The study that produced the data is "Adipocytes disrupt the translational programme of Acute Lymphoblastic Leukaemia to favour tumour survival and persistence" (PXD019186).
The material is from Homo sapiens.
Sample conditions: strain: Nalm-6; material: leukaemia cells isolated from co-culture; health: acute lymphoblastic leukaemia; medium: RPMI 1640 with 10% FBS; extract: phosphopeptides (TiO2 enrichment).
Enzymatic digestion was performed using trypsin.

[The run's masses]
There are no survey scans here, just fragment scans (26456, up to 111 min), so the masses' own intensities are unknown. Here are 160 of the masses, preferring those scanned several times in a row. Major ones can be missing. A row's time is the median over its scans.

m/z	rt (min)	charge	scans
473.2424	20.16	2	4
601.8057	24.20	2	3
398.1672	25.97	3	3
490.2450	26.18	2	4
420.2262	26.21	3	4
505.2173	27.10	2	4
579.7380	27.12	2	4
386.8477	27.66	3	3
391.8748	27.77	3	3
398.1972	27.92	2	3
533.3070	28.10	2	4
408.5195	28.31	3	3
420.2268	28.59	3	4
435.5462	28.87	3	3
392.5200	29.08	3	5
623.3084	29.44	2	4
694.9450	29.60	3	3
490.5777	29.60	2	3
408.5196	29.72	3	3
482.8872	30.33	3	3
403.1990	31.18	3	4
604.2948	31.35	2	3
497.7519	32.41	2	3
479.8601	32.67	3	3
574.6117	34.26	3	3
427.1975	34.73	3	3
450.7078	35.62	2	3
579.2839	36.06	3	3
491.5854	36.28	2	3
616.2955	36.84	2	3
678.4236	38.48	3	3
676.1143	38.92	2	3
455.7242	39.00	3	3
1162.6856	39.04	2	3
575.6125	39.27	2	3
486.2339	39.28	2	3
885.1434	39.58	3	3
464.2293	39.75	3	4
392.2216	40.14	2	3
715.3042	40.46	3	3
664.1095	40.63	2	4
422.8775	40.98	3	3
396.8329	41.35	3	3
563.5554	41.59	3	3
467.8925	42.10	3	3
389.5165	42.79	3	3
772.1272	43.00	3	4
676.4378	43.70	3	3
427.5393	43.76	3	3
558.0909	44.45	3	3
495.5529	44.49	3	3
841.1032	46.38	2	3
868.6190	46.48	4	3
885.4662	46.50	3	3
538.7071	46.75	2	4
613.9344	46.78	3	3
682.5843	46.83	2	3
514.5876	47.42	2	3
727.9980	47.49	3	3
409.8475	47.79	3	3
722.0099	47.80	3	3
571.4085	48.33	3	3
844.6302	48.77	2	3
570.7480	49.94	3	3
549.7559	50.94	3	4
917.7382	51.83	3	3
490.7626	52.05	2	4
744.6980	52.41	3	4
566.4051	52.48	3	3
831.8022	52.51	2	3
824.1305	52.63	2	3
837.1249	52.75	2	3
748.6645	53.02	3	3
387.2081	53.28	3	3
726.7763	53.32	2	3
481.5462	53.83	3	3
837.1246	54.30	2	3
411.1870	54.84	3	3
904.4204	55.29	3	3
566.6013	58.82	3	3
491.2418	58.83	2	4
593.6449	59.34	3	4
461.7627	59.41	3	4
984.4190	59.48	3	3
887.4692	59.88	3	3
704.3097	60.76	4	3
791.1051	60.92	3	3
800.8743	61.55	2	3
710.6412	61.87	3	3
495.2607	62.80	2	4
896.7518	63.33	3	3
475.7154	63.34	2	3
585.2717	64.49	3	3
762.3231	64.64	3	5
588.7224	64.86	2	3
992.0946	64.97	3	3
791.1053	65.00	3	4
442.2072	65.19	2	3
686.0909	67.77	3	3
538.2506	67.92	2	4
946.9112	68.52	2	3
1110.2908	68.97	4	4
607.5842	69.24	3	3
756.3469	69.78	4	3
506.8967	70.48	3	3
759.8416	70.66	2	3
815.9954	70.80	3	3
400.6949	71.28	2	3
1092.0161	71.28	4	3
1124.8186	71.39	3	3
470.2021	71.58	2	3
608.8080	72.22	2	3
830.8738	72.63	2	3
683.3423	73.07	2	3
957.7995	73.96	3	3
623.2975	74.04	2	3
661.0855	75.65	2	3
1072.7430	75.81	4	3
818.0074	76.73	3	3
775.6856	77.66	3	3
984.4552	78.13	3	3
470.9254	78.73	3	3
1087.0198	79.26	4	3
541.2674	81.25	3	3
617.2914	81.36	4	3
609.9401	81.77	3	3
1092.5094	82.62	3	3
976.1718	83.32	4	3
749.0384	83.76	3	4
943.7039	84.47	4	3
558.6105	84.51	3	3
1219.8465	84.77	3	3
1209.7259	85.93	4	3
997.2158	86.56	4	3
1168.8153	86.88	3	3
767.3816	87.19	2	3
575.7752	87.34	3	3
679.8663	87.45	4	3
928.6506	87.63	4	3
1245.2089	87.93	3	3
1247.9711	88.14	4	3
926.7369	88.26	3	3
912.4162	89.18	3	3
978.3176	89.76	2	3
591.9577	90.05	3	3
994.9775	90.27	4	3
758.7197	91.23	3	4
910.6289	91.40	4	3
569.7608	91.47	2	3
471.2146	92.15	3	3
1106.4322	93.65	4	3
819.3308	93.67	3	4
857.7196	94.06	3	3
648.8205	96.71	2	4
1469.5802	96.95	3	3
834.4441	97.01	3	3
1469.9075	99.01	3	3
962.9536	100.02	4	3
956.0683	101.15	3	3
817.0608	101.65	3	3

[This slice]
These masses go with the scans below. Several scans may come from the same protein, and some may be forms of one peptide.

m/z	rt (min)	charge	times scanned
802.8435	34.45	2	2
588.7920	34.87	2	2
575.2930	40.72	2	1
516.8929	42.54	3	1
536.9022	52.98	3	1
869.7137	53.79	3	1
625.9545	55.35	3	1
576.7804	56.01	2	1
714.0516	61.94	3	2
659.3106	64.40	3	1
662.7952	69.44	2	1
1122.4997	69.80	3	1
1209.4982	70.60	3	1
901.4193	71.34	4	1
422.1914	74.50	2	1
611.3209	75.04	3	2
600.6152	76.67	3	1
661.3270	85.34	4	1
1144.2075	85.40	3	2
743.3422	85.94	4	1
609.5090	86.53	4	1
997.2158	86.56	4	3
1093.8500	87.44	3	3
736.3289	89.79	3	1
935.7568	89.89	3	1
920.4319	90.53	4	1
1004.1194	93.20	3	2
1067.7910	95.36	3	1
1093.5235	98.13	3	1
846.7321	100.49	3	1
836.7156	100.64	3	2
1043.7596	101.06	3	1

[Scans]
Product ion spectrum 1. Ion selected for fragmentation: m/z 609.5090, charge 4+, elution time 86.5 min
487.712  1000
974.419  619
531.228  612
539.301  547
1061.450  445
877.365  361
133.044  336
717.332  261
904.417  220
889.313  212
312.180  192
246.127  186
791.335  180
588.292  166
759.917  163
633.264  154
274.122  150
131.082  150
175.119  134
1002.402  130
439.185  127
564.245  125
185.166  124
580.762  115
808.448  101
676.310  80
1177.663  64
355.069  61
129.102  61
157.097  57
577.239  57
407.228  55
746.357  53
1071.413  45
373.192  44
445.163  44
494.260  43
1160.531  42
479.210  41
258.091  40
Matched peaks:
131.082: a2
133.044: immonium C(cam)
175.119: y1
246.127: int. LC(cam)-CO
258.091: int. PC(cam)
274.122: int. LC(cam)
312.180: y2
373.192: int. C(cam)LV
439.185: y6++
445.163: b8++
487.712: y7++
531.228: y8++
564.245: int. PHDVD
577.239: b6-H3PO4
580.762: y9++
588.292: y4
676.310: b7-H3PO4
717.332: y5
791.335: b8-H3PO4
877.365: y6
889.313: b8
904.417: b9-H3PO4
974.419: y7
1002.402: b9
1061.450: y8
1160.531: y9
Suggested sequence: SAS(ph)PHDVDLC(cam)LVSPC(cam)EFEHR (confidence 0.65); alternatively S(ph)ASPHDVDLC(cam)LVSPC(cam)EFEHR (confidence 0.30)
Same sequence; the site is what is uncertain.
Protein: Microtubule-associated protein 1S (MAP1S, Q66K74)

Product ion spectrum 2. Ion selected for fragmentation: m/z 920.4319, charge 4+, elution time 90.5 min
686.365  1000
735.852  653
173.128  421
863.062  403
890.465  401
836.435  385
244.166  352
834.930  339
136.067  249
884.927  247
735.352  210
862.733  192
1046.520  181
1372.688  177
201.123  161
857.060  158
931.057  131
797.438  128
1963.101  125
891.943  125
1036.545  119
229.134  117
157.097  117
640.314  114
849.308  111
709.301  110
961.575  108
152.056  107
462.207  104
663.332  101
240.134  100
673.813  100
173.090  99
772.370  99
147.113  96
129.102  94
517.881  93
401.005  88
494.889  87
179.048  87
Matched peaks:
129.102: b2++
147.113: y1
244.166: y2
735.852: b12++
834.930: b14++
1372.688: y11
Suggested sequence: KKSFSTC(cam)SFHM(ox)IVVTMYY(ph)GPFIFTYM(ox)RPK (confidence 0.25); alternatively KKSFSTC(cam)SFHM(ox)IVVTMY(ph)YGPFIFTYM(ox)RPK (confidence 0.25); alternatively KKSFSTC(cam)SFHM(ox)IVVT(ph)MYYGPFIFTYM(ox)RPK (confidence 0.05); alternatively another sequence or form (confidence 0.45)
Same sequence; the site is what is uncertain.
Protein: Olfactory receptor 2AJ1 (OR2AJ1, Q8NGZ0), if the peptide is right

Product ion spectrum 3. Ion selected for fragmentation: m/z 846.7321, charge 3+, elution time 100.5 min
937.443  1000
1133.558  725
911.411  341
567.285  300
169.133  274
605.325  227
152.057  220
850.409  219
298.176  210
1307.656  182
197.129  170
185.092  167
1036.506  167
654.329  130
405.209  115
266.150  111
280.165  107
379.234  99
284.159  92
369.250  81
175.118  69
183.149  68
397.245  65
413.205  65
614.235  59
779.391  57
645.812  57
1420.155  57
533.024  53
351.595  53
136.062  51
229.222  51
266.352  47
Matched peaks:
169.133: int. VP-CO
175.118: y1
183.149: a2
185.092: int. PS
197.129: int. VP
266.150: int. PSV-H2O
280.165: b3-H2O
284.159: int. PSV
298.176: b3
369.250: a4
379.234: b4-H2O
397.245: b4
405.209: y3
413.205: int. PTVD
567.285: y10++
605.325: y5
850.409: y7
937.443: y8
1036.506: y9
1133.558: y10
1307.656: b13-H3PO4
Suggested sequence: LPSVPTVDSVS(ph)QDPVSNMSITER (confidence 0.40); alternatively LPSVPTVDS(ph)VSQDPVSNMSITER (confidence 0.35); alternatively LPSVPT(ph)VDSVSQDPVSNMSITER (confidence 0.15)
Same sequence; the site is what is uncertain.
Protein: Lipopolysaccharide-responsive and beige-like anchor protein (LRBA, P50851)

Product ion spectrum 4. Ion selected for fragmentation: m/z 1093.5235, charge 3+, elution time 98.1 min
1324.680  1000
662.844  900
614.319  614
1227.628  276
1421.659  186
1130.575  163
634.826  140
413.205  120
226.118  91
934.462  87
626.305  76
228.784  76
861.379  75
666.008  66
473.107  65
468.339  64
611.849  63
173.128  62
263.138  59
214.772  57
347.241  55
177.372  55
Matched peaks:
173.128: a2
226.118: int. QP
413.205: b4-H2O
614.319: y11++
662.844: y12++
934.462: y8
1130.575: y10
1227.628: y11
1324.680: y12
1421.659: b13-H3PO4
Suggested sequence: SLTEISTDFDRSS(ph)PPLQPPPVNSLTTENR (confidence 0.25); alternatively S(ph)LTEISTDFDRSSPPLQPPPVNSLTTENR (confidence 0.10); alternatively SLTEISTDFDRS(ph)SPPLQPPPVNSLTTENR (confidence 0.10); alternatively SLTEIS(ph)TDFDRSSPPLQPPPVNSLTTENR (confidence 0.05); alternatively another sequence or form (confidence 0.50)
Same sequence; the site is what is uncertain.
Protein: Ubiquitin carboxyl-terminal hydrolase CYLD (CYLD, Q9NQC7), if the peptide is right

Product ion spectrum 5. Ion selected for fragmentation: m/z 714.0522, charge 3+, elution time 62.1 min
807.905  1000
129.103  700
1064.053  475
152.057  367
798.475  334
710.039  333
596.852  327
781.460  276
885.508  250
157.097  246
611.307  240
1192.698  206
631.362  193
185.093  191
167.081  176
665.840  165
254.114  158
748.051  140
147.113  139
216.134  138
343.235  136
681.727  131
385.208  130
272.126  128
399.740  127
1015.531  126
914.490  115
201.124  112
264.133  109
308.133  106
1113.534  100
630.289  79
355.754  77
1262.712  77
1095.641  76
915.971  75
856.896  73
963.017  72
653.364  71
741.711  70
Matched peaks:
129.103: y1-H2O
147.113: y1
157.097: b3++
216.134: b2
254.114: int. SPS-H2O
272.126: int. SPS
343.235: y3
399.740: y8++
596.852: y12++
631.362: y13-H3PO4++
653.364: b7
781.460: b8
798.475: y8
885.508: y9
914.490: y18++
963.017: y19++
1095.641: y11
1192.698: y12
Suggested sequence: KSPSGPVKS(ph)PPLSPVGTTPVK (confidence 0.99)
Protein: Ashwin (C2orf49, Q9BVC5)

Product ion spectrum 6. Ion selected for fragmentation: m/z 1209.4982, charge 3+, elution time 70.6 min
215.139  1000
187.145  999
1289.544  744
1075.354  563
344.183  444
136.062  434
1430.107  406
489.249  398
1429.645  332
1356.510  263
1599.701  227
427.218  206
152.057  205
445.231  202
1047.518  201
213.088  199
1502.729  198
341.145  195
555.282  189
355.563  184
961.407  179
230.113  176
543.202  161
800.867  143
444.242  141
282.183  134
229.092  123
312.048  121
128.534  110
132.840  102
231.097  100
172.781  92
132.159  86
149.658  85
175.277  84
Matched peaks:
187.145: a2
213.088: int. PD
215.139: b2
230.113: int. TQ
231.097: int. ET
282.183: int. PLA
341.145: int. QDP
344.183: b3
427.218: b4-H2O
445.231: b4
489.249: y4
555.282: b5-H2O
800.867: y15-H3PO4++
961.407: y8
1430.107: y26-H3PO4++
Suggested sequence: TLETQPLAPDC(cam)C(cam)PSDQDPAPAHPS(ph)PHAS(ph)PMNK (confidence 0.55); alternatively another sequence or form (confidence 0.45)
Protein: Telomerase Cajal body protein 1 (WRAP53, Q9BUR4), if the peptide is right

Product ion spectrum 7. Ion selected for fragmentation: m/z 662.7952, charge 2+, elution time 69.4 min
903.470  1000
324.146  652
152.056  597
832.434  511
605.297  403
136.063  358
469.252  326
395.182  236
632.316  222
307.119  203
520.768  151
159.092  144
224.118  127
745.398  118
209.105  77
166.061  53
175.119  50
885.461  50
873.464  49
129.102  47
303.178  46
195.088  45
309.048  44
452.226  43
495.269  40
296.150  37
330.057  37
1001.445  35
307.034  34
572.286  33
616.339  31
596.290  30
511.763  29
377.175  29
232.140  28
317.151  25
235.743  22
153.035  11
Matched peaks:
159.092: immonium W
175.119: y1
209.105: int. HA
232.140: y2
296.150: a2
324.146: b2
377.175: b3-H2O
395.182: b3
469.252: y5-H3PO4
520.768: y10-H3PO4++
632.316: y6-H3PO4
745.398: y7-H3PO4
832.434: y8-H3PO4
903.470: y9-H3PO4
1001.445: y9
Suggested sequence: WHASLYPAS(ph)GR (confidence 0.99)
Protein: Eukaryotic translation initiation factor 4E transporter (EIF4ENIF1, Q9NRA8)

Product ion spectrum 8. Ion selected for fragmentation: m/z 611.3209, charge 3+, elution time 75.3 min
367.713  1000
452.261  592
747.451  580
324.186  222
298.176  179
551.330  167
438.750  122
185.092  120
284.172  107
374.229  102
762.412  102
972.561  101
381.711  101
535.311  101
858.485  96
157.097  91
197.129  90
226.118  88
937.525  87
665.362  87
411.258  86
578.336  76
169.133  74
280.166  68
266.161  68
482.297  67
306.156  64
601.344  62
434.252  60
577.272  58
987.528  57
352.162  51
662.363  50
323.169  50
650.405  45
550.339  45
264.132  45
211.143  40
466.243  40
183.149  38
Matched peaks:
157.097: a2
169.133: int. PV-CO
183.149: int. PL-CO
185.092: b2
197.129: int. PV
211.143: int. PL
226.118: int. PQ
266.161: y2-H2O
280.166: b3-H2O
284.172: y2
298.176: b3
306.156: int. PAH
323.169: int. PPQ
374.229: y7++
411.258: b4
434.252: y4-H2O
452.261: y4
482.297: b5
535.311: y10++
551.330: y5
601.344: int. PVVPAH
662.363: y14-H3PO4++
665.362: b8-H3PO4
747.451: y7
762.412: b9-H3PO4
858.485: y8-NH3
972.561: y9
987.528: b11-H3PO4
Suggested sequence: SPLLAGGS(ph)PPQPVVPAHK (confidence 0.99)
Protein: Nucleoporin NUP35 (NUP35, Q8NFH5)

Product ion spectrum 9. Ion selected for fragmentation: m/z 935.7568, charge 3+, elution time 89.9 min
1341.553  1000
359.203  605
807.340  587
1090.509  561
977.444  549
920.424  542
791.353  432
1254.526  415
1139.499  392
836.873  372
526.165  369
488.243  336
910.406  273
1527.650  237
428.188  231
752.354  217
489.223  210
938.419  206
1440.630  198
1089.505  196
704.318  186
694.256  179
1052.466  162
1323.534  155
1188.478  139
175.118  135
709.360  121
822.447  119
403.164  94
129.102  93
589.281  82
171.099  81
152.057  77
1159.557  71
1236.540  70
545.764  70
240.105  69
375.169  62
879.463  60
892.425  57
Matched peaks:
171.099: y3-H2O++
175.118: y1
359.203: y3
428.188: b4-H3PO4
488.243: y4
489.223: b9++
526.165: b4
545.764: b10++
589.281: b11++
694.256: b6
704.318: y6
709.360: b7-H3PO4
791.353: y7
807.340: b7
822.447: b8-H3PO4
879.463: b9-H3PO4
892.425: a8
920.424: b8
938.419: y8
977.444: b9
1052.466: y9
1139.499: y10
1159.557: b11-H2O
1254.526: y11
1323.534: y12-H2O
1341.553: y12
1440.630: y13
1527.650: y14
Suggested sequence: RS(ph)SDPALIGLSTSVSDSNFSSEEPSR (confidence 0.55); alternatively RSS(ph)DPALIGLSTSVSDSNFSSEEPSR (confidence 0.45)
Same sequence; the site is what is uncertain.
Protein: Partitioning defective 3 homolog (PARD3, Q8TEW0)

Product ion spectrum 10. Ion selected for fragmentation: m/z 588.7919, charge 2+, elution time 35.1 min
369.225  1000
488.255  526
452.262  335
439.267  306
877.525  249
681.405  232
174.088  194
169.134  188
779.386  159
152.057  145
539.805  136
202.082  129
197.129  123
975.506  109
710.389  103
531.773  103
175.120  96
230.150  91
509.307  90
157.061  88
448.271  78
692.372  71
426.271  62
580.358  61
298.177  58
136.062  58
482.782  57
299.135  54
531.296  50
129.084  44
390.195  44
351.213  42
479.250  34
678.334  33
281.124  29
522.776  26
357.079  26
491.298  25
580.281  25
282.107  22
Matched peaks:
169.134: int. PV-CO
174.088: a2
175.120: y1
197.129: int. PV
202.082: b2
230.150: int. TK
281.124: b3-H2O
282.107: b3-NH3
298.177: int. PVT
299.135: b3
351.213: y3-H2O
369.225: y3
390.195: y6++
426.271: int. PVTK
439.267: y8-H3PO4++
452.262: y4-H3PO4
479.250: y8-H2O++
482.782: y9-H3PO4++
488.255: y8++
531.773: y9++
539.805: prec-H3PO4++
580.281: prec-NH3++
580.358: y5-H3PO4
678.334: y5
681.405: y6-H3PO4
710.389: b7-H3PO4
779.386: y6
877.525: y8-H3PO4
975.506: y8
Suggested sequence: NSPVTKT(ph)PPR (confidence 0.99)
Protein: Eukaryotic translation initiation factor 4E-binding protein 1 (EIF4EBP1, Q13541)

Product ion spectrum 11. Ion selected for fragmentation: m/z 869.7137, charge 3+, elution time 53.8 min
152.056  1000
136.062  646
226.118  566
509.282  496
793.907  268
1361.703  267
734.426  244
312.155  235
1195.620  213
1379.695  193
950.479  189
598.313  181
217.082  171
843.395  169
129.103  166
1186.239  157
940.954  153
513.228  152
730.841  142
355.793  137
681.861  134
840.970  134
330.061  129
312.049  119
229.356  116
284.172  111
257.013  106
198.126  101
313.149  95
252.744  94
Matched peaks:
129.103: y1-H2O
217.082: b2
284.172: y2
312.155: b3-H2O
509.282: y4
513.228: b5-H2O
598.313: y10++
734.426: y6
793.907: y14-H3PO4++
1195.620: y10
1361.703: y12-H3PO4
Suggested sequence: DTLSNPQS(ph)PQPS(ph)PYNSPKPQHK (confidence 0.60); alternatively DTLS(ph)NPQSPQPS(ph)PYNSPKPQHK (confidence 0.25); alternatively another sequence or form (confidence 0.15)
Same sequence; the site is what is uncertain.
Protein: E3 ubiquitin-protein ligase NEDD4-like (NEDD4L, Q96PU5)

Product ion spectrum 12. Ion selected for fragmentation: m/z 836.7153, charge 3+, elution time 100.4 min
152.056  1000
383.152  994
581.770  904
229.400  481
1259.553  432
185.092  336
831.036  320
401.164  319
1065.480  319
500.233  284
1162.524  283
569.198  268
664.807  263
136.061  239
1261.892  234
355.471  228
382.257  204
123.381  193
Matched peaks:
185.092: b2
383.152: b4-H2O
401.164: b4
500.233: b5
581.770: y11++
664.807: y13-H3PO4++
831.036: prec-NH3+++
1065.480: y10
1162.524: y11
Suggested sequence: (ac)-AASEVAGVVANAPS(ph)PPESSSLC(cam)ASK (confidence 0.90)
Protein: RING finger protein 214 (RNF214, Q8ND24)

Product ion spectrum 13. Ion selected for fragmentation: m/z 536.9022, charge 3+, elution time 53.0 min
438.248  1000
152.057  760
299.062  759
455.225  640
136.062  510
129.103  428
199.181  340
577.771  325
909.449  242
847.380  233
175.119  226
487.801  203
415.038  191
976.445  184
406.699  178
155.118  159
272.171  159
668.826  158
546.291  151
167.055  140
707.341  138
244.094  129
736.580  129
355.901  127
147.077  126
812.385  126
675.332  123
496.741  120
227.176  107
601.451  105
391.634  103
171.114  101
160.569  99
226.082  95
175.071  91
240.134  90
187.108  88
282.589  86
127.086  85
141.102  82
Matched peaks:
147.077: a2
175.071: b2
175.119: y1
244.094: b3-H3PO4
406.699: y6++
455.225: y7++
496.741: y8-H2O++
546.291: y4
577.771: y10++
668.826: y12-H3PO4++
675.332: y5
812.385: y6
909.449: y7
Suggested sequence: SSS(ph)LGSTPHEELER (confidence 0.85); alternatively SSSLGST(ph)PHEELER (confidence 0.10)
Same sequence; the site is what is uncertain.
Protein: Eukaryotic translation initiation factor 4E transporter (EIF4ENIF1, Q9NRA8)

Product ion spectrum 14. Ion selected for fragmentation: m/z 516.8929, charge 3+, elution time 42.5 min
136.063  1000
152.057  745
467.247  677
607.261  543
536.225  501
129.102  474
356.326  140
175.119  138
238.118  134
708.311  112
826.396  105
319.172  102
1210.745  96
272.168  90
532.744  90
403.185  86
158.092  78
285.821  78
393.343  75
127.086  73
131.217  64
Matched peaks:
158.092: y1-NH3
175.119: y1
238.118: b3-H3PO4
319.172: y3
403.185: y8++
536.225: y5
607.261: y6
708.311: y7
Suggested sequence: S(ph)PALHGTPTAGC(cam)GSR (confidence 0.90); alternatively SPALHGT(ph)PTAGC(cam)GSR (confidence 0.05)
Same sequence; the site is what is uncertain.
Protein: Structure-specific endonuclease subunit SLX4 (SLX4, Q8IY92)

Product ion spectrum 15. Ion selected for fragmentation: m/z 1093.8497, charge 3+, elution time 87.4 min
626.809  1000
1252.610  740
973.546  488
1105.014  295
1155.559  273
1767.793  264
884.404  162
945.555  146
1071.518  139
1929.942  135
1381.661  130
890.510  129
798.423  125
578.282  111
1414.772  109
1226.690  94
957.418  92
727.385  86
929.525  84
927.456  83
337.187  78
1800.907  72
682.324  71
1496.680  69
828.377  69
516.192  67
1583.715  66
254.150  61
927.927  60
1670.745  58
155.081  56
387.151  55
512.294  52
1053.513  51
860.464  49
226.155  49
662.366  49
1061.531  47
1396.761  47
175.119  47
Matched peaks:
155.081: int. PG
175.119: y1
254.150: int. PGV
387.151: int. PSSD
512.294: y4
516.192: int. PSSDE
578.282: y10++
626.809: y11++
662.366: b6-H3PO4
682.324: y12-H2O++
727.385: y6
798.423: y7
860.464: b8-H3PO4
884.404: y16++
927.456: y8
927.927: y17++
973.546: b9-H3PO4
1053.513: b9-H2O
1071.518: b9
1105.014: y21++
1155.559: y10
1226.690: b12-H3PO4
1252.610: y11
1381.661: y12
1414.772: b14-H3PO4
1496.680: y13
1583.715: y14
1670.745: y15
1767.793: y16
1800.907: b18-H3PO4
1929.942: b19-H3PO4
Suggested sequence: T(ph)PPRDLPTIPGVTSPSSDEPPMEASQSHLR (confidence 0.98)
Protein: Eukaryotic translation initiation factor 4E-binding protein 1 (EIF4EBP1, Q13541)

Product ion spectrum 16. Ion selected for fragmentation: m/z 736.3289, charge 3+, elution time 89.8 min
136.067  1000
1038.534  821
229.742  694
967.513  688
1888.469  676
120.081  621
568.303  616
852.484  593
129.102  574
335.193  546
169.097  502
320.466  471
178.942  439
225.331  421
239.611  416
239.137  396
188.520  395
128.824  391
Matched peaks:
120.081: immonium F
129.102: y1-H2O
335.193: y3
568.303: y11++
852.484: y8
967.513: y9
Suggested sequence: AASADS(ph)TTEGTPADGFTVLSTK (confidence 0.15); alternatively AASADSTTEGT(ph)PADGFTVLSTK (confidence 0.15); alternatively AAS(ph)ADSTTEGTPADGFTVLSTK (confidence 0.15); alternatively AASADSTT(ph)EGTPADGFTVLSTK (confidence 0.10); alternatively another sequence or form (confidence 0.45)
Same sequence; the site is what is uncertain.
Protein: Core histone macro-H2A.1 (MACROH2A1, O75367), if the peptide is right

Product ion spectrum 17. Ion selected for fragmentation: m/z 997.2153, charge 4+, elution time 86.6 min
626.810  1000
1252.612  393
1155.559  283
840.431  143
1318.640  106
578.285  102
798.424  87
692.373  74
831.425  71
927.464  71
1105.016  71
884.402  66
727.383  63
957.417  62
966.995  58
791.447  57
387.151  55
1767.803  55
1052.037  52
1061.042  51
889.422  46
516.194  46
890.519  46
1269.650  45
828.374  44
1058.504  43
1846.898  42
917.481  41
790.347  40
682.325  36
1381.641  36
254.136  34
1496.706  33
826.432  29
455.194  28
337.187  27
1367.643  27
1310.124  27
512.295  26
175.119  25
Against scan 15, this peptide measures about 706.30 Da heavier. Recurring here: scan 15's y10, y10++, y11, y11++, y12, y16, y16++ and y21++.
Matched peaks:
175.119: y1
387.151: int. PSSD
455.194: int. EPPM
512.295: y4
516.194: int. PSSDE
578.285: y10++
626.810: y11++
682.325: y12-H2O++
727.383: y6
790.347: b7-H3PO4
798.424: y7
840.431: b15-H3PO4++
884.402: y16++
889.422: b15++
927.464: y8
966.995: b18-H3PO4++
1058.504: y9
1061.042: b20-H3PO4++
1105.016: y21++
1155.559: y10
1252.612: y11
1318.640: b25-H3PO4++
1381.641: y12
1767.803: y16
Suggested sequence: NS(ph)PVTKT(ph)PPRDLPTIPGVTSPSSDEPPMEASQSHLR (confidence 0.65); alternatively NS(ph)PVT(ph)KTPPRDLPTIPGVTSPSSDEPPMEASQSHLR (confidence 0.15); alternatively another sequence or form (confidence 0.20)
Same sequence; the site is what is uncertain.
Protein: Eukaryotic translation initiation factor 4E-binding protein 1 (EIF4EBP1, Q13541), if the peptide is right

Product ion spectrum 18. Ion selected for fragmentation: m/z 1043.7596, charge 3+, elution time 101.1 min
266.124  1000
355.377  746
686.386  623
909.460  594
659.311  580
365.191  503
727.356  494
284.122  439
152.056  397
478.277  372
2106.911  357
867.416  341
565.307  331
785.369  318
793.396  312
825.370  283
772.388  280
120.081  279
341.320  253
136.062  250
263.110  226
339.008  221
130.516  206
Matched peaks:
266.124: b3
365.191: b4
478.277: b5
565.307: b6
659.311: y6
772.388: y7
909.460: y8
Suggested sequence: AGHVLSSS(ph)AGNS(ph)APNS(ph)PMAMLHIGSNPER (confidence 0.30); alternatively AGHVLSS(ph)SAGNS(ph)APNS(ph)PMAMLHIGSNPER (confidence 0.20); alternatively AGHVLSS(ph)S(ph)AGNSAPNS(ph)PMAMLHIGSNPER (confidence 0.15); alternatively AGHVLSS(ph)S(ph)AGNS(ph)APNSPMAMLHIGSNPER (confidence 0.10); alternatively another sequence or form (confidence 0.25)
Same sequence; the site is what is uncertain.
Protein: Transcription factor EB (TFEB, P19484), if the peptide is right

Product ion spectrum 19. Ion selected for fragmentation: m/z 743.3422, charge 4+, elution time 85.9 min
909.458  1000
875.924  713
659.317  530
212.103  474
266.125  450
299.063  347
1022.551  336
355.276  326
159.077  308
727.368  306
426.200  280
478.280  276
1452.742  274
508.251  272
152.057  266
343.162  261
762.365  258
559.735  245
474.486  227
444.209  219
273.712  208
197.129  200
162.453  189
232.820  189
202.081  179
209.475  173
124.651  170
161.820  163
Matched peaks:
266.125: b3
478.280: b5
659.317: y6
875.924: y16++
909.458: y8
1022.551: y9
Suggested sequence: AGHVLSSS(ph)AGNSAPNSPMAMLHIGSNPER via the M+1 peak (confidence 0.15); alternatively AGHVLS(ph)SSAGNSAPNSPMAMLHIGSNPER via the M+1 peak (confidence 0.15); alternatively AGHVLSS(ph)SAGNSAPNSPMAMLHIGSNPER via the M+1 peak (confidence 0.15); alternatively AGHVLSSSAGNS(ph)APNSPMAMLHIGSNPER via the M+1 peak (confidence 0.10); alternatively another sequence or form (confidence 0.45)
Same sequence; the site is what is uncertain.
Protein: Transcription factor EB (TFEB, P19484), if the peptide is right

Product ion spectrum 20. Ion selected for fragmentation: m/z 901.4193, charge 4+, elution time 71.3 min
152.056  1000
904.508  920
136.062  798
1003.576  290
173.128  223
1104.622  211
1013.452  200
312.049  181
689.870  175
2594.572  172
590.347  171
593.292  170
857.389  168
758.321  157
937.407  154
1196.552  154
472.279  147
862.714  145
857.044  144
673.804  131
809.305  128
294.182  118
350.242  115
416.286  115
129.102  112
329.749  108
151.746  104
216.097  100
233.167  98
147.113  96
Matched peaks:
129.102: y1-H2O
147.113: y1
216.097: int. GSA
416.286: y4
590.347: y6
673.804: b14++
904.508: y9
1003.576: y10
1104.622: y11
Suggested sequence: MSHSSSGSASLSQVS(ph)PGKETDQTETVSVQSSVLGK (confidence 0.40); alternatively MSHSSSGSASLSQVSPGKET(ph)DQTETVSVQSSVLGK (confidence 0.05); alternatively another sequence or form (confidence 0.55)
Same sequence; the site is what is uncertain.
Protein: Transcription factor SPT20 homolog (SUPT20H, Q8NEM7), if the peptide is right

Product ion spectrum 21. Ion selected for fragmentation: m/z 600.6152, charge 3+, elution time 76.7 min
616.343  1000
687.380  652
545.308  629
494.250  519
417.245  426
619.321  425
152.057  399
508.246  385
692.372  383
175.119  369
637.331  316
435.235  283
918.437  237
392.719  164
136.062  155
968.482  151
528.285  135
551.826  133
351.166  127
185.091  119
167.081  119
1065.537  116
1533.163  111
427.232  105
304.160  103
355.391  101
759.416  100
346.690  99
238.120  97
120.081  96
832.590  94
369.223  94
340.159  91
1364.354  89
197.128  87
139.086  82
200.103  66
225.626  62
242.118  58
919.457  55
Matched peaks:
167.081: b2-H2O
175.119: y1
185.091: b2
200.103: int. AQ
304.160: y2
340.159: int. HTT
392.719: y7++
417.245: y3
427.232: y8-H3PO4++
435.235: b4
508.246: b10-H3PO4++
528.285: y4-NH3
545.308: y4
616.343: y5
619.321: b6-H2O
637.331: b6
687.380: y6
918.437: b9-H3PO4
968.482: y9-H3PO4
1065.537: y10-H3PO4
Suggested sequence: (ac)-AALHTTPDS(ph)PAAQLER (confidence 0.99)
Protein: Zinc finger protein 316 (ZNF316, A6NFI3)

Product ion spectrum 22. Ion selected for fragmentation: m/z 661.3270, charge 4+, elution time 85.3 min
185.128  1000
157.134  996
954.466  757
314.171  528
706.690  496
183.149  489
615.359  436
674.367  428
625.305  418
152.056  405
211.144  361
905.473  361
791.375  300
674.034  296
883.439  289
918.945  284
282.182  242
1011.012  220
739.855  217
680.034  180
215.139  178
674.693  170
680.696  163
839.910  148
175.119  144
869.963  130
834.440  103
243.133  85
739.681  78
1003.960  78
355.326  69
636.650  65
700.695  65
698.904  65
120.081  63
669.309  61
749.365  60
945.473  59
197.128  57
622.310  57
Matched peaks:
157.134: a2
175.119: y1
183.149: int. LP-CO
185.128: b2
211.144: int. LP
215.139: int. LE-CO
243.133: int. LE
282.182: int. PLA
314.171: b3
625.305: y5
669.309: y17+++
739.855: y12-H3PO4++
791.375: y7-H3PO4
839.910: y14-H3PO4++
918.945: y16-H3PO4++
954.466: y17-H3PO4++
1011.012: y18-H3PO4++
Suggested sequence: ALELPLAASSIPRPRT(ph)PS(ph)PESHR (confidence 0.95)
Protein: Microtubule-associated protein 1S (MAP1S, Q66K74)

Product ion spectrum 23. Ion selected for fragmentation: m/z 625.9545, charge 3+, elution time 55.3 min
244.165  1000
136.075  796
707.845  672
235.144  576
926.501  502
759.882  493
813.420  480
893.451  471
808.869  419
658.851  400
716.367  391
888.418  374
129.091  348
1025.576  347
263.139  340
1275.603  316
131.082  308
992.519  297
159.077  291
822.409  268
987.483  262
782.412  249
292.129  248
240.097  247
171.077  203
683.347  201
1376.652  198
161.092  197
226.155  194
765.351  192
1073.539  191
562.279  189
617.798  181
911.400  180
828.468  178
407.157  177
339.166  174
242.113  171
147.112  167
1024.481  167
Matched peaks:
131.082: a2
136.075: immonium Y
147.112: y1
159.077: b2
226.155: y2-H2O
242.113: b3-H2O
244.165: y2
292.129: int. YQ
407.157: int. DYQ
562.279: y9++
617.798: y10-NH3++
658.851: y11-H3PO4++
707.845: y11++
716.367: y12-H3PO4++
759.882: y13-H3PO4++
765.351: y12++
808.869: y13++
813.420: y7-H3PO4
911.400: y7
926.501: y8-H3PO4
1024.481: y8
1025.576: y9-H3PO4
Suggested sequence: ASTSDYQVISDRQT(ph)PK (confidence 0.95); alternatively ASTSDYQVIS(ph)DRQTPK (confidence 0.05)
Same sequence; the site is what is uncertain.
Protein: Nucleoporin NUP35 (NUP35, Q8NFH5)

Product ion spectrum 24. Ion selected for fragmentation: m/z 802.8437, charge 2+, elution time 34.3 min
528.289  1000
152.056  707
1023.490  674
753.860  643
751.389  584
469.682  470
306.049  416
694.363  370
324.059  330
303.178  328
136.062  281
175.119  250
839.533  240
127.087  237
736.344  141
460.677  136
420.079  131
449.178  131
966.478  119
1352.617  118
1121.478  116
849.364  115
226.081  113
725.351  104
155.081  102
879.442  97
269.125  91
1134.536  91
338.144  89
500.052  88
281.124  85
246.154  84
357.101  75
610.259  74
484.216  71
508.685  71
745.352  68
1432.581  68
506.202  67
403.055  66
Matched peaks:
127.087: a2
155.081: b2
175.119: y1
246.154: y2
269.125: b4
303.178: y3
338.144: b5-H2O
484.216: b6
528.289: y5
610.259: b8-H2O
694.363: y7-H3PO4
725.351: y16-H3PO4++
751.389: y8-H3PO4
753.860: prec-H3PO4++
849.364: y8
879.442: y9-H3PO4
966.478: y10-H3PO4
1023.490: y11-H3PO4
1121.478: y11
1352.617: y15-H3PO4
1432.581: y15-H2O
Suggested sequence: GPGGSQGSQGPS(ph)PQGAR (confidence 0.99)
Protein: Non-structural maintenance of chromosomes element 3 homolog (NSMCE3, Q96MG7)

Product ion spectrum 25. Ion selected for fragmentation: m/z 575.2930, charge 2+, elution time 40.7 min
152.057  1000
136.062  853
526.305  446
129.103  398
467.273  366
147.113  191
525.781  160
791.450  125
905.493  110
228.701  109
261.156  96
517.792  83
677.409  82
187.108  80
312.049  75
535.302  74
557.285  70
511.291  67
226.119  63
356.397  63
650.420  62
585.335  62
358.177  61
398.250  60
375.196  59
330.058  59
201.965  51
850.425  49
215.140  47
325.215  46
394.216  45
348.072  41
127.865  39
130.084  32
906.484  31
Matched peaks:
129.103: y1-H2O
147.113: y1
261.156: y2
358.177: y3-NH3
375.196: y3
398.250: b3
467.273: b4-H3PO4
526.305: prec-H3PO4++
585.335: y5
677.409: b6-H3PO4
791.450: b7-H3PO4
905.493: b8-H3PO4
Suggested sequence: RIQS(ph)PLNNK (confidence 0.99)
Protein: DNA repair protein REV1 (REV1, Q9UBZ9)

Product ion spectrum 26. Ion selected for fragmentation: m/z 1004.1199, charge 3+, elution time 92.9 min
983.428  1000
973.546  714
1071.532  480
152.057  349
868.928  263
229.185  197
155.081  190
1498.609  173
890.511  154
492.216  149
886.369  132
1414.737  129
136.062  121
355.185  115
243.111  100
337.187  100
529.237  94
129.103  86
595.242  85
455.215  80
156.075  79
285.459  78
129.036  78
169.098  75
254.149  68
Compared with scan 15, the neutral mass is about 269.19 Da lighter. Recurring here: scan 15's b9. Shifted by that mass, divided by the ion's charge: scan 15's y4 to 243.111 (y2 here), y7 to 529.237 (y5 here), y10 to 886.369 (y8 here), y11 to 983.428 (y9 here), y11++ to 492.216 (y9++ here).
Matched peaks:
155.081: int. PG
156.075: y1
243.111: y2
254.149: int. PGV
492.216: y9++
529.237: y5
886.369: y8
973.546: b9-H3PO4
983.428: y9
1071.532: b9
1498.609: y14
Suggested sequence: T(ph)PPRDLPTIPGVTSPSSDEPPMEASQSH (confidence 0.80); alternatively TPPRDLPT(ph)IPGVTSPSSDEPPMEASQSH (confidence 0.10)
Same sequence; the site is what is uncertain.
Protein: Eukaryotic translation initiation factor 4E-binding protein 1 (EIF4EBP1, Q13541)

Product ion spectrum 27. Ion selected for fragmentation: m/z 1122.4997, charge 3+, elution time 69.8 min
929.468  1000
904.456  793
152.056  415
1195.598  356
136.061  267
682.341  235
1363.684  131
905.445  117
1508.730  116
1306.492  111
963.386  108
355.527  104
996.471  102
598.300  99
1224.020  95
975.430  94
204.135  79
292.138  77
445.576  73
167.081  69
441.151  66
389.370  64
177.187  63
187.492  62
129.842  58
Matched peaks:
167.081: b2-H2O
204.135: y2
598.300: y12++
682.341: y14++
904.456: y9
929.468: y20++
1195.598: y12
1363.684: y14
Suggested sequence: (ac)-AAPS(ph)PSGGGGSGGGSGSGTPGPVGSPAPGHPAVSSMQGK (confidence 0.20); alternatively (ac)-AAPSPSGGGGSGGGSGSGT(ph)PGPVGSPAPGHPAVSSMQGK (confidence 0.10); alternatively (ac)-AAPSPSGGGGSGGGSGS(ph)GTPGPVGSPAPGHPAVSSMQGK (confidence 0.05); alternatively (ac)-AAPSPS(ph)GGGGSGGGSGSGTPGPVGSPAPGHPAVSSMQGK (confidence 0.05); alternatively another sequence or form (confidence 0.60)
Same sequence; the site is what is uncertain.
Protein: Dual specificity mitogen-activated protein kinase kinase 4 (MAP2K4, P45985), if the peptide is right

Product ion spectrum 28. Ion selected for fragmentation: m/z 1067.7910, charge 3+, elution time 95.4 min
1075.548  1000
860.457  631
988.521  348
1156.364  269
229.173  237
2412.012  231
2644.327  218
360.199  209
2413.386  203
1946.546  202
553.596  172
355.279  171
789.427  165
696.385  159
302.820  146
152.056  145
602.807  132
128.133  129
Matched peaks:
360.199: y3
789.427: y7
860.457: y8
988.521: y9
1075.548: y10
1156.364: b10
Suggested sequence: SGEDES(ph)QEDVLMDEAPSNLSQASTLQANR (confidence 0.30); alternatively S(ph)GEDESQEDVLMDEAPSNLSQASTLQANR (confidence 0.25); alternatively another sequence or form (confidence 0.45)
Same sequence; the site is what is uncertain.
Protein: E3 ubiquitin-protein ligase HUWE1 (HUWE1, Q7Z6Z7), if the peptide is right

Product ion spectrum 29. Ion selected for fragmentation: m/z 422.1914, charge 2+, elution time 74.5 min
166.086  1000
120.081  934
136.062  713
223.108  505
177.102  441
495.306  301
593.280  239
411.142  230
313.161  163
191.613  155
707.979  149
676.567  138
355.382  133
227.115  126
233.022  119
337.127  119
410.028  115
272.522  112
Matched peaks:
120.081: immonium F
166.086: y1
223.108: y2
227.115: b2-NH3
313.161: b3-H3PO4
411.142: b3
Suggested sequence: SRS(ph)PLGF (confidence 0.85); alternatively S(ph)RSPLGF (confidence 0.10)
Same sequence; the site is what is uncertain.
Protein: RNA-binding protein 12B (RBM12B, Q8IXT5)

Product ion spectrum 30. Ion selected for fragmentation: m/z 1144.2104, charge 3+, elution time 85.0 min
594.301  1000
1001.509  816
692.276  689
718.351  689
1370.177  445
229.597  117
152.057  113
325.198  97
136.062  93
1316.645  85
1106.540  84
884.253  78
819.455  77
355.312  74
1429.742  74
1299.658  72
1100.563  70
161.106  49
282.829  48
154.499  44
Matched peaks:
325.198: b3-H3PO4
594.301: b6-H3PO4
692.276: b6
718.351: y7
819.455: b8-H3PO4
1001.509: y10
1100.563: y11
1316.645: y13
1370.177: y27++
1429.742: y14
Suggested sequence: RVS(ph)GPDPKPGSNC(cam)SPAQSVLSEVPSVPTNGMAK (confidence 0.90)
Protein: Ubiquitin-like modifier-activating enzyme 1 (UBA1, P22314)

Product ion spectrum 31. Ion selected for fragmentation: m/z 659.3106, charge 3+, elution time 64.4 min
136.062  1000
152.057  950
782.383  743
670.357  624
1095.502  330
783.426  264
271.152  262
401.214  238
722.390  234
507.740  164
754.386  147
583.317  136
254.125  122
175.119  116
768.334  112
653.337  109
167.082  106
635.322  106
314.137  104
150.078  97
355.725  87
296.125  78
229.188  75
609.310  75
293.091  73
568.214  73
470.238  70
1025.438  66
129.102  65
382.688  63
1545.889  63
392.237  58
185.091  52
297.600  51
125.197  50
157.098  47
Matched peaks:
157.098: int. PS-CO
167.082: int. PS-H2O
175.119: y1
185.091: int. PS
254.125: b2-NH3
271.152: b2
296.125: int. EPS-H2O
314.137: int. EPS
382.688: b7-H2O++
401.214: y3
470.238: y4-H3PO4
568.214: y4
583.317: y5-H3PO4
635.322: b6-H2O
653.337: b6
670.357: y6-H3PO4
754.386: a7
768.334: y6
782.383: b7
1095.502: b10
Suggested sequence: NRPPSTEPSEISLS(ph)PER (confidence 0.99)
Protein: Nuclear receptor coactivator 6 (NCOA6, Q14686)

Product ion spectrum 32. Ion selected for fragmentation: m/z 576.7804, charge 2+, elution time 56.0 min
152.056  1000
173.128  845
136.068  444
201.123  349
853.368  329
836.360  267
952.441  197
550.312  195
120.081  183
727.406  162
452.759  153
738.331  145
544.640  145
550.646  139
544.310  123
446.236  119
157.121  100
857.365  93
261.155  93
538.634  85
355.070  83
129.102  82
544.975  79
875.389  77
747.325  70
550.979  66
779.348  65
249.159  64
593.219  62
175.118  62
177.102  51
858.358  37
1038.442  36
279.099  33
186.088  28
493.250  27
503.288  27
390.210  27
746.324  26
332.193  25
Matched peaks:
129.102: y1-H2O
173.128: a2
201.123: b2
261.155: y2
332.193: y3
446.236: y4
853.368: y7
952.441: y8
Suggested sequence: SLVDYENANK (confidence 0.99)
Protein: Sorting nexin-6 (SNX6, Q9UNH7)

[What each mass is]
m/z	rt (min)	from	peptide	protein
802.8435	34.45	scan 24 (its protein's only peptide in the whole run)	GPGGSQGSQGPS(ph)PQGAR	NSMCE3 (rests on one peptide)
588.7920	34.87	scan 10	NSPVTKT(ph)PPR	EIF4EBP1
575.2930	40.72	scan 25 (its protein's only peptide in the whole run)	RIQS(ph)PLNNK	REV1 (rests on one peptide)
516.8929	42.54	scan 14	S(ph)PALHGTPTAGC(cam)GSR (site uncertain)	SLX4
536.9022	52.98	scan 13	SSS(ph)LGSTPHEELER (site uncertain)	EIF4ENIF1
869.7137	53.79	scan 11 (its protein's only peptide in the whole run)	DTLSNPQS(ph)PQPS(ph)PYNSPKPQHK (site uncertain)	NEDD4L (rests on one peptide)
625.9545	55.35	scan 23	ASTSDYQVISDRQT(ph)PK (site uncertain)	NUP35
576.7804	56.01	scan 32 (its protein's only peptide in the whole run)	SLVDYENANK	SNX6 (rests on one peptide)
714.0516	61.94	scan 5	KSPSGPVKS(ph)PPLSPVGTTPVK	C2orf49
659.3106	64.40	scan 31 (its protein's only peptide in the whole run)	NRPPSTEPSEISLS(ph)PER	NCOA6 (rests on one peptide)
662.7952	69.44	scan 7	WHASLYPAS(ph)GR	EIF4ENIF1
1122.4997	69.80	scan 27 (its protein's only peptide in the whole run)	(ac)-AAPS(ph)PSGGGGSGGGSGSGTPGPVGSPAPGHPAVSSMQGK (only a guess)	MAP2K4, if the peptide is right (rests on one peptide)
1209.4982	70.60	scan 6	TLETQPLAPDC(cam)C(cam)PSDQDPAPAHPS(ph)PHAS(ph)PMNK (uncertain)	WRAP53, if the peptide is right
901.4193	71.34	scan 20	MSHSSSGSASLSQVS(ph)PGKETDQTETVSVQSSVLGK (only a guess)	SUPT20H, if the peptide is right
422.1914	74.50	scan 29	SRS(ph)PLGF (site uncertain)	RBM12B
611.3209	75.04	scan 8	SPLLAGGS(ph)PPQPVVPAHK	NUP35
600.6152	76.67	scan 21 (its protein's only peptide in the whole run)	(ac)-AALHTTPDS(ph)PAAQLER	ZNF316 (rests on one peptide)
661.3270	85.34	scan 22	ALELPLAASSIPRPRT(ph)PS(ph)PESHR	MAP1S
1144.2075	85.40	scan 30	RVS(ph)GPDPKPGSNC(cam)SPAQSVLSEVPSVPTNGMAK	UBA1
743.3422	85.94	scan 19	AGHVLSSS(ph)AGNSAPNSPMAMLHIGSNPER via the M+1 peak (only a guess)	TFEB, if the peptide is right
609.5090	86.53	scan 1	SAS(ph)PHDVDLC(cam)LVSPC(cam)EFEHR (site uncertain)	MAP1S
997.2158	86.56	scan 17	NS(ph)PVTKT(ph)PPRDLPTIPGVTSPSSDEPPMEASQSHLR (uncertain)	EIF4EBP1, if the peptide is right
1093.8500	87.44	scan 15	T(ph)PPRDLPTIPGVTSPSSDEPPMEASQSHLR	EIF4EBP1
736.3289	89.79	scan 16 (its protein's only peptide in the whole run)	AASADS(ph)TTEGTPADGFTVLSTK (only a guess)	MACROH2A1, if the peptide is right (rests on one peptide)
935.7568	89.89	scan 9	RS(ph)SDPALIGLSTSVSDSNFSSEEPSR (site uncertain)	PARD3
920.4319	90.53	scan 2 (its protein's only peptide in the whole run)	KKSFSTC(cam)SFHM(ox)IVVTMYY(ph)GPFIFTYM(ox)RPK (only a guess)	OR2AJ1, if the peptide is right (rests on one peptide)
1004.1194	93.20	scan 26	T(ph)PPRDLPTIPGVTSPSSDEPPMEASQSH (site uncertain)	EIF4EBP1
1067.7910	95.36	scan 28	SGEDES(ph)QEDVLMDEAPSNLSQASTLQANR (only a guess)	HUWE1, if the peptide is right
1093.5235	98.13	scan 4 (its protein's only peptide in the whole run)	SLTEISTDFDRSS(ph)PPLQPPPVNSLTTENR (only a guess)	CYLD, if the peptide is right (rests on one peptide)
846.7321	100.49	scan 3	LPSVPTVDSVS(ph)QDPVSNMSITER (site uncertain)	LRBA
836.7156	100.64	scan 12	(ac)-AASEVAGVVANAPS(ph)PPESSSLC(cam)ASK	RNF214
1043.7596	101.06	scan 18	AGHVLSSS(ph)AGNS(ph)APNS(ph)PMAMLHIGSNPER (only a guess)	TFEB, if the peptide is right

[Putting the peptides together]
- Scans 1 and 22: 2 peptides of Microtubule-associated protein 1S (MAP1S, Q66K74). These scans cover residues 623-645 and 729-748 of its 1059 residues.
- Scans 7 and 13: 2 peptides of Eukaryotic translation initiation factor 4E transporter (EIF4ENIF1, Q9NRA8). These scans cover residues 66-76 and 351-364 of its 985 residues.
- Scans 8 and 23: 2 peptides of Nucleoporin NUP35 (NUP35, Q8NFH5). These scans cover residues 66-83 and 295-310 of its 326 residues.
- Scans 10, 15 and 26: 3 peptides of Eukaryotic translation initiation factor 4E-binding protein 1 (EIF4EBP1, Q13541). These scans cover residues 64-99 of its 118 residues. Scan 17 may belong here too.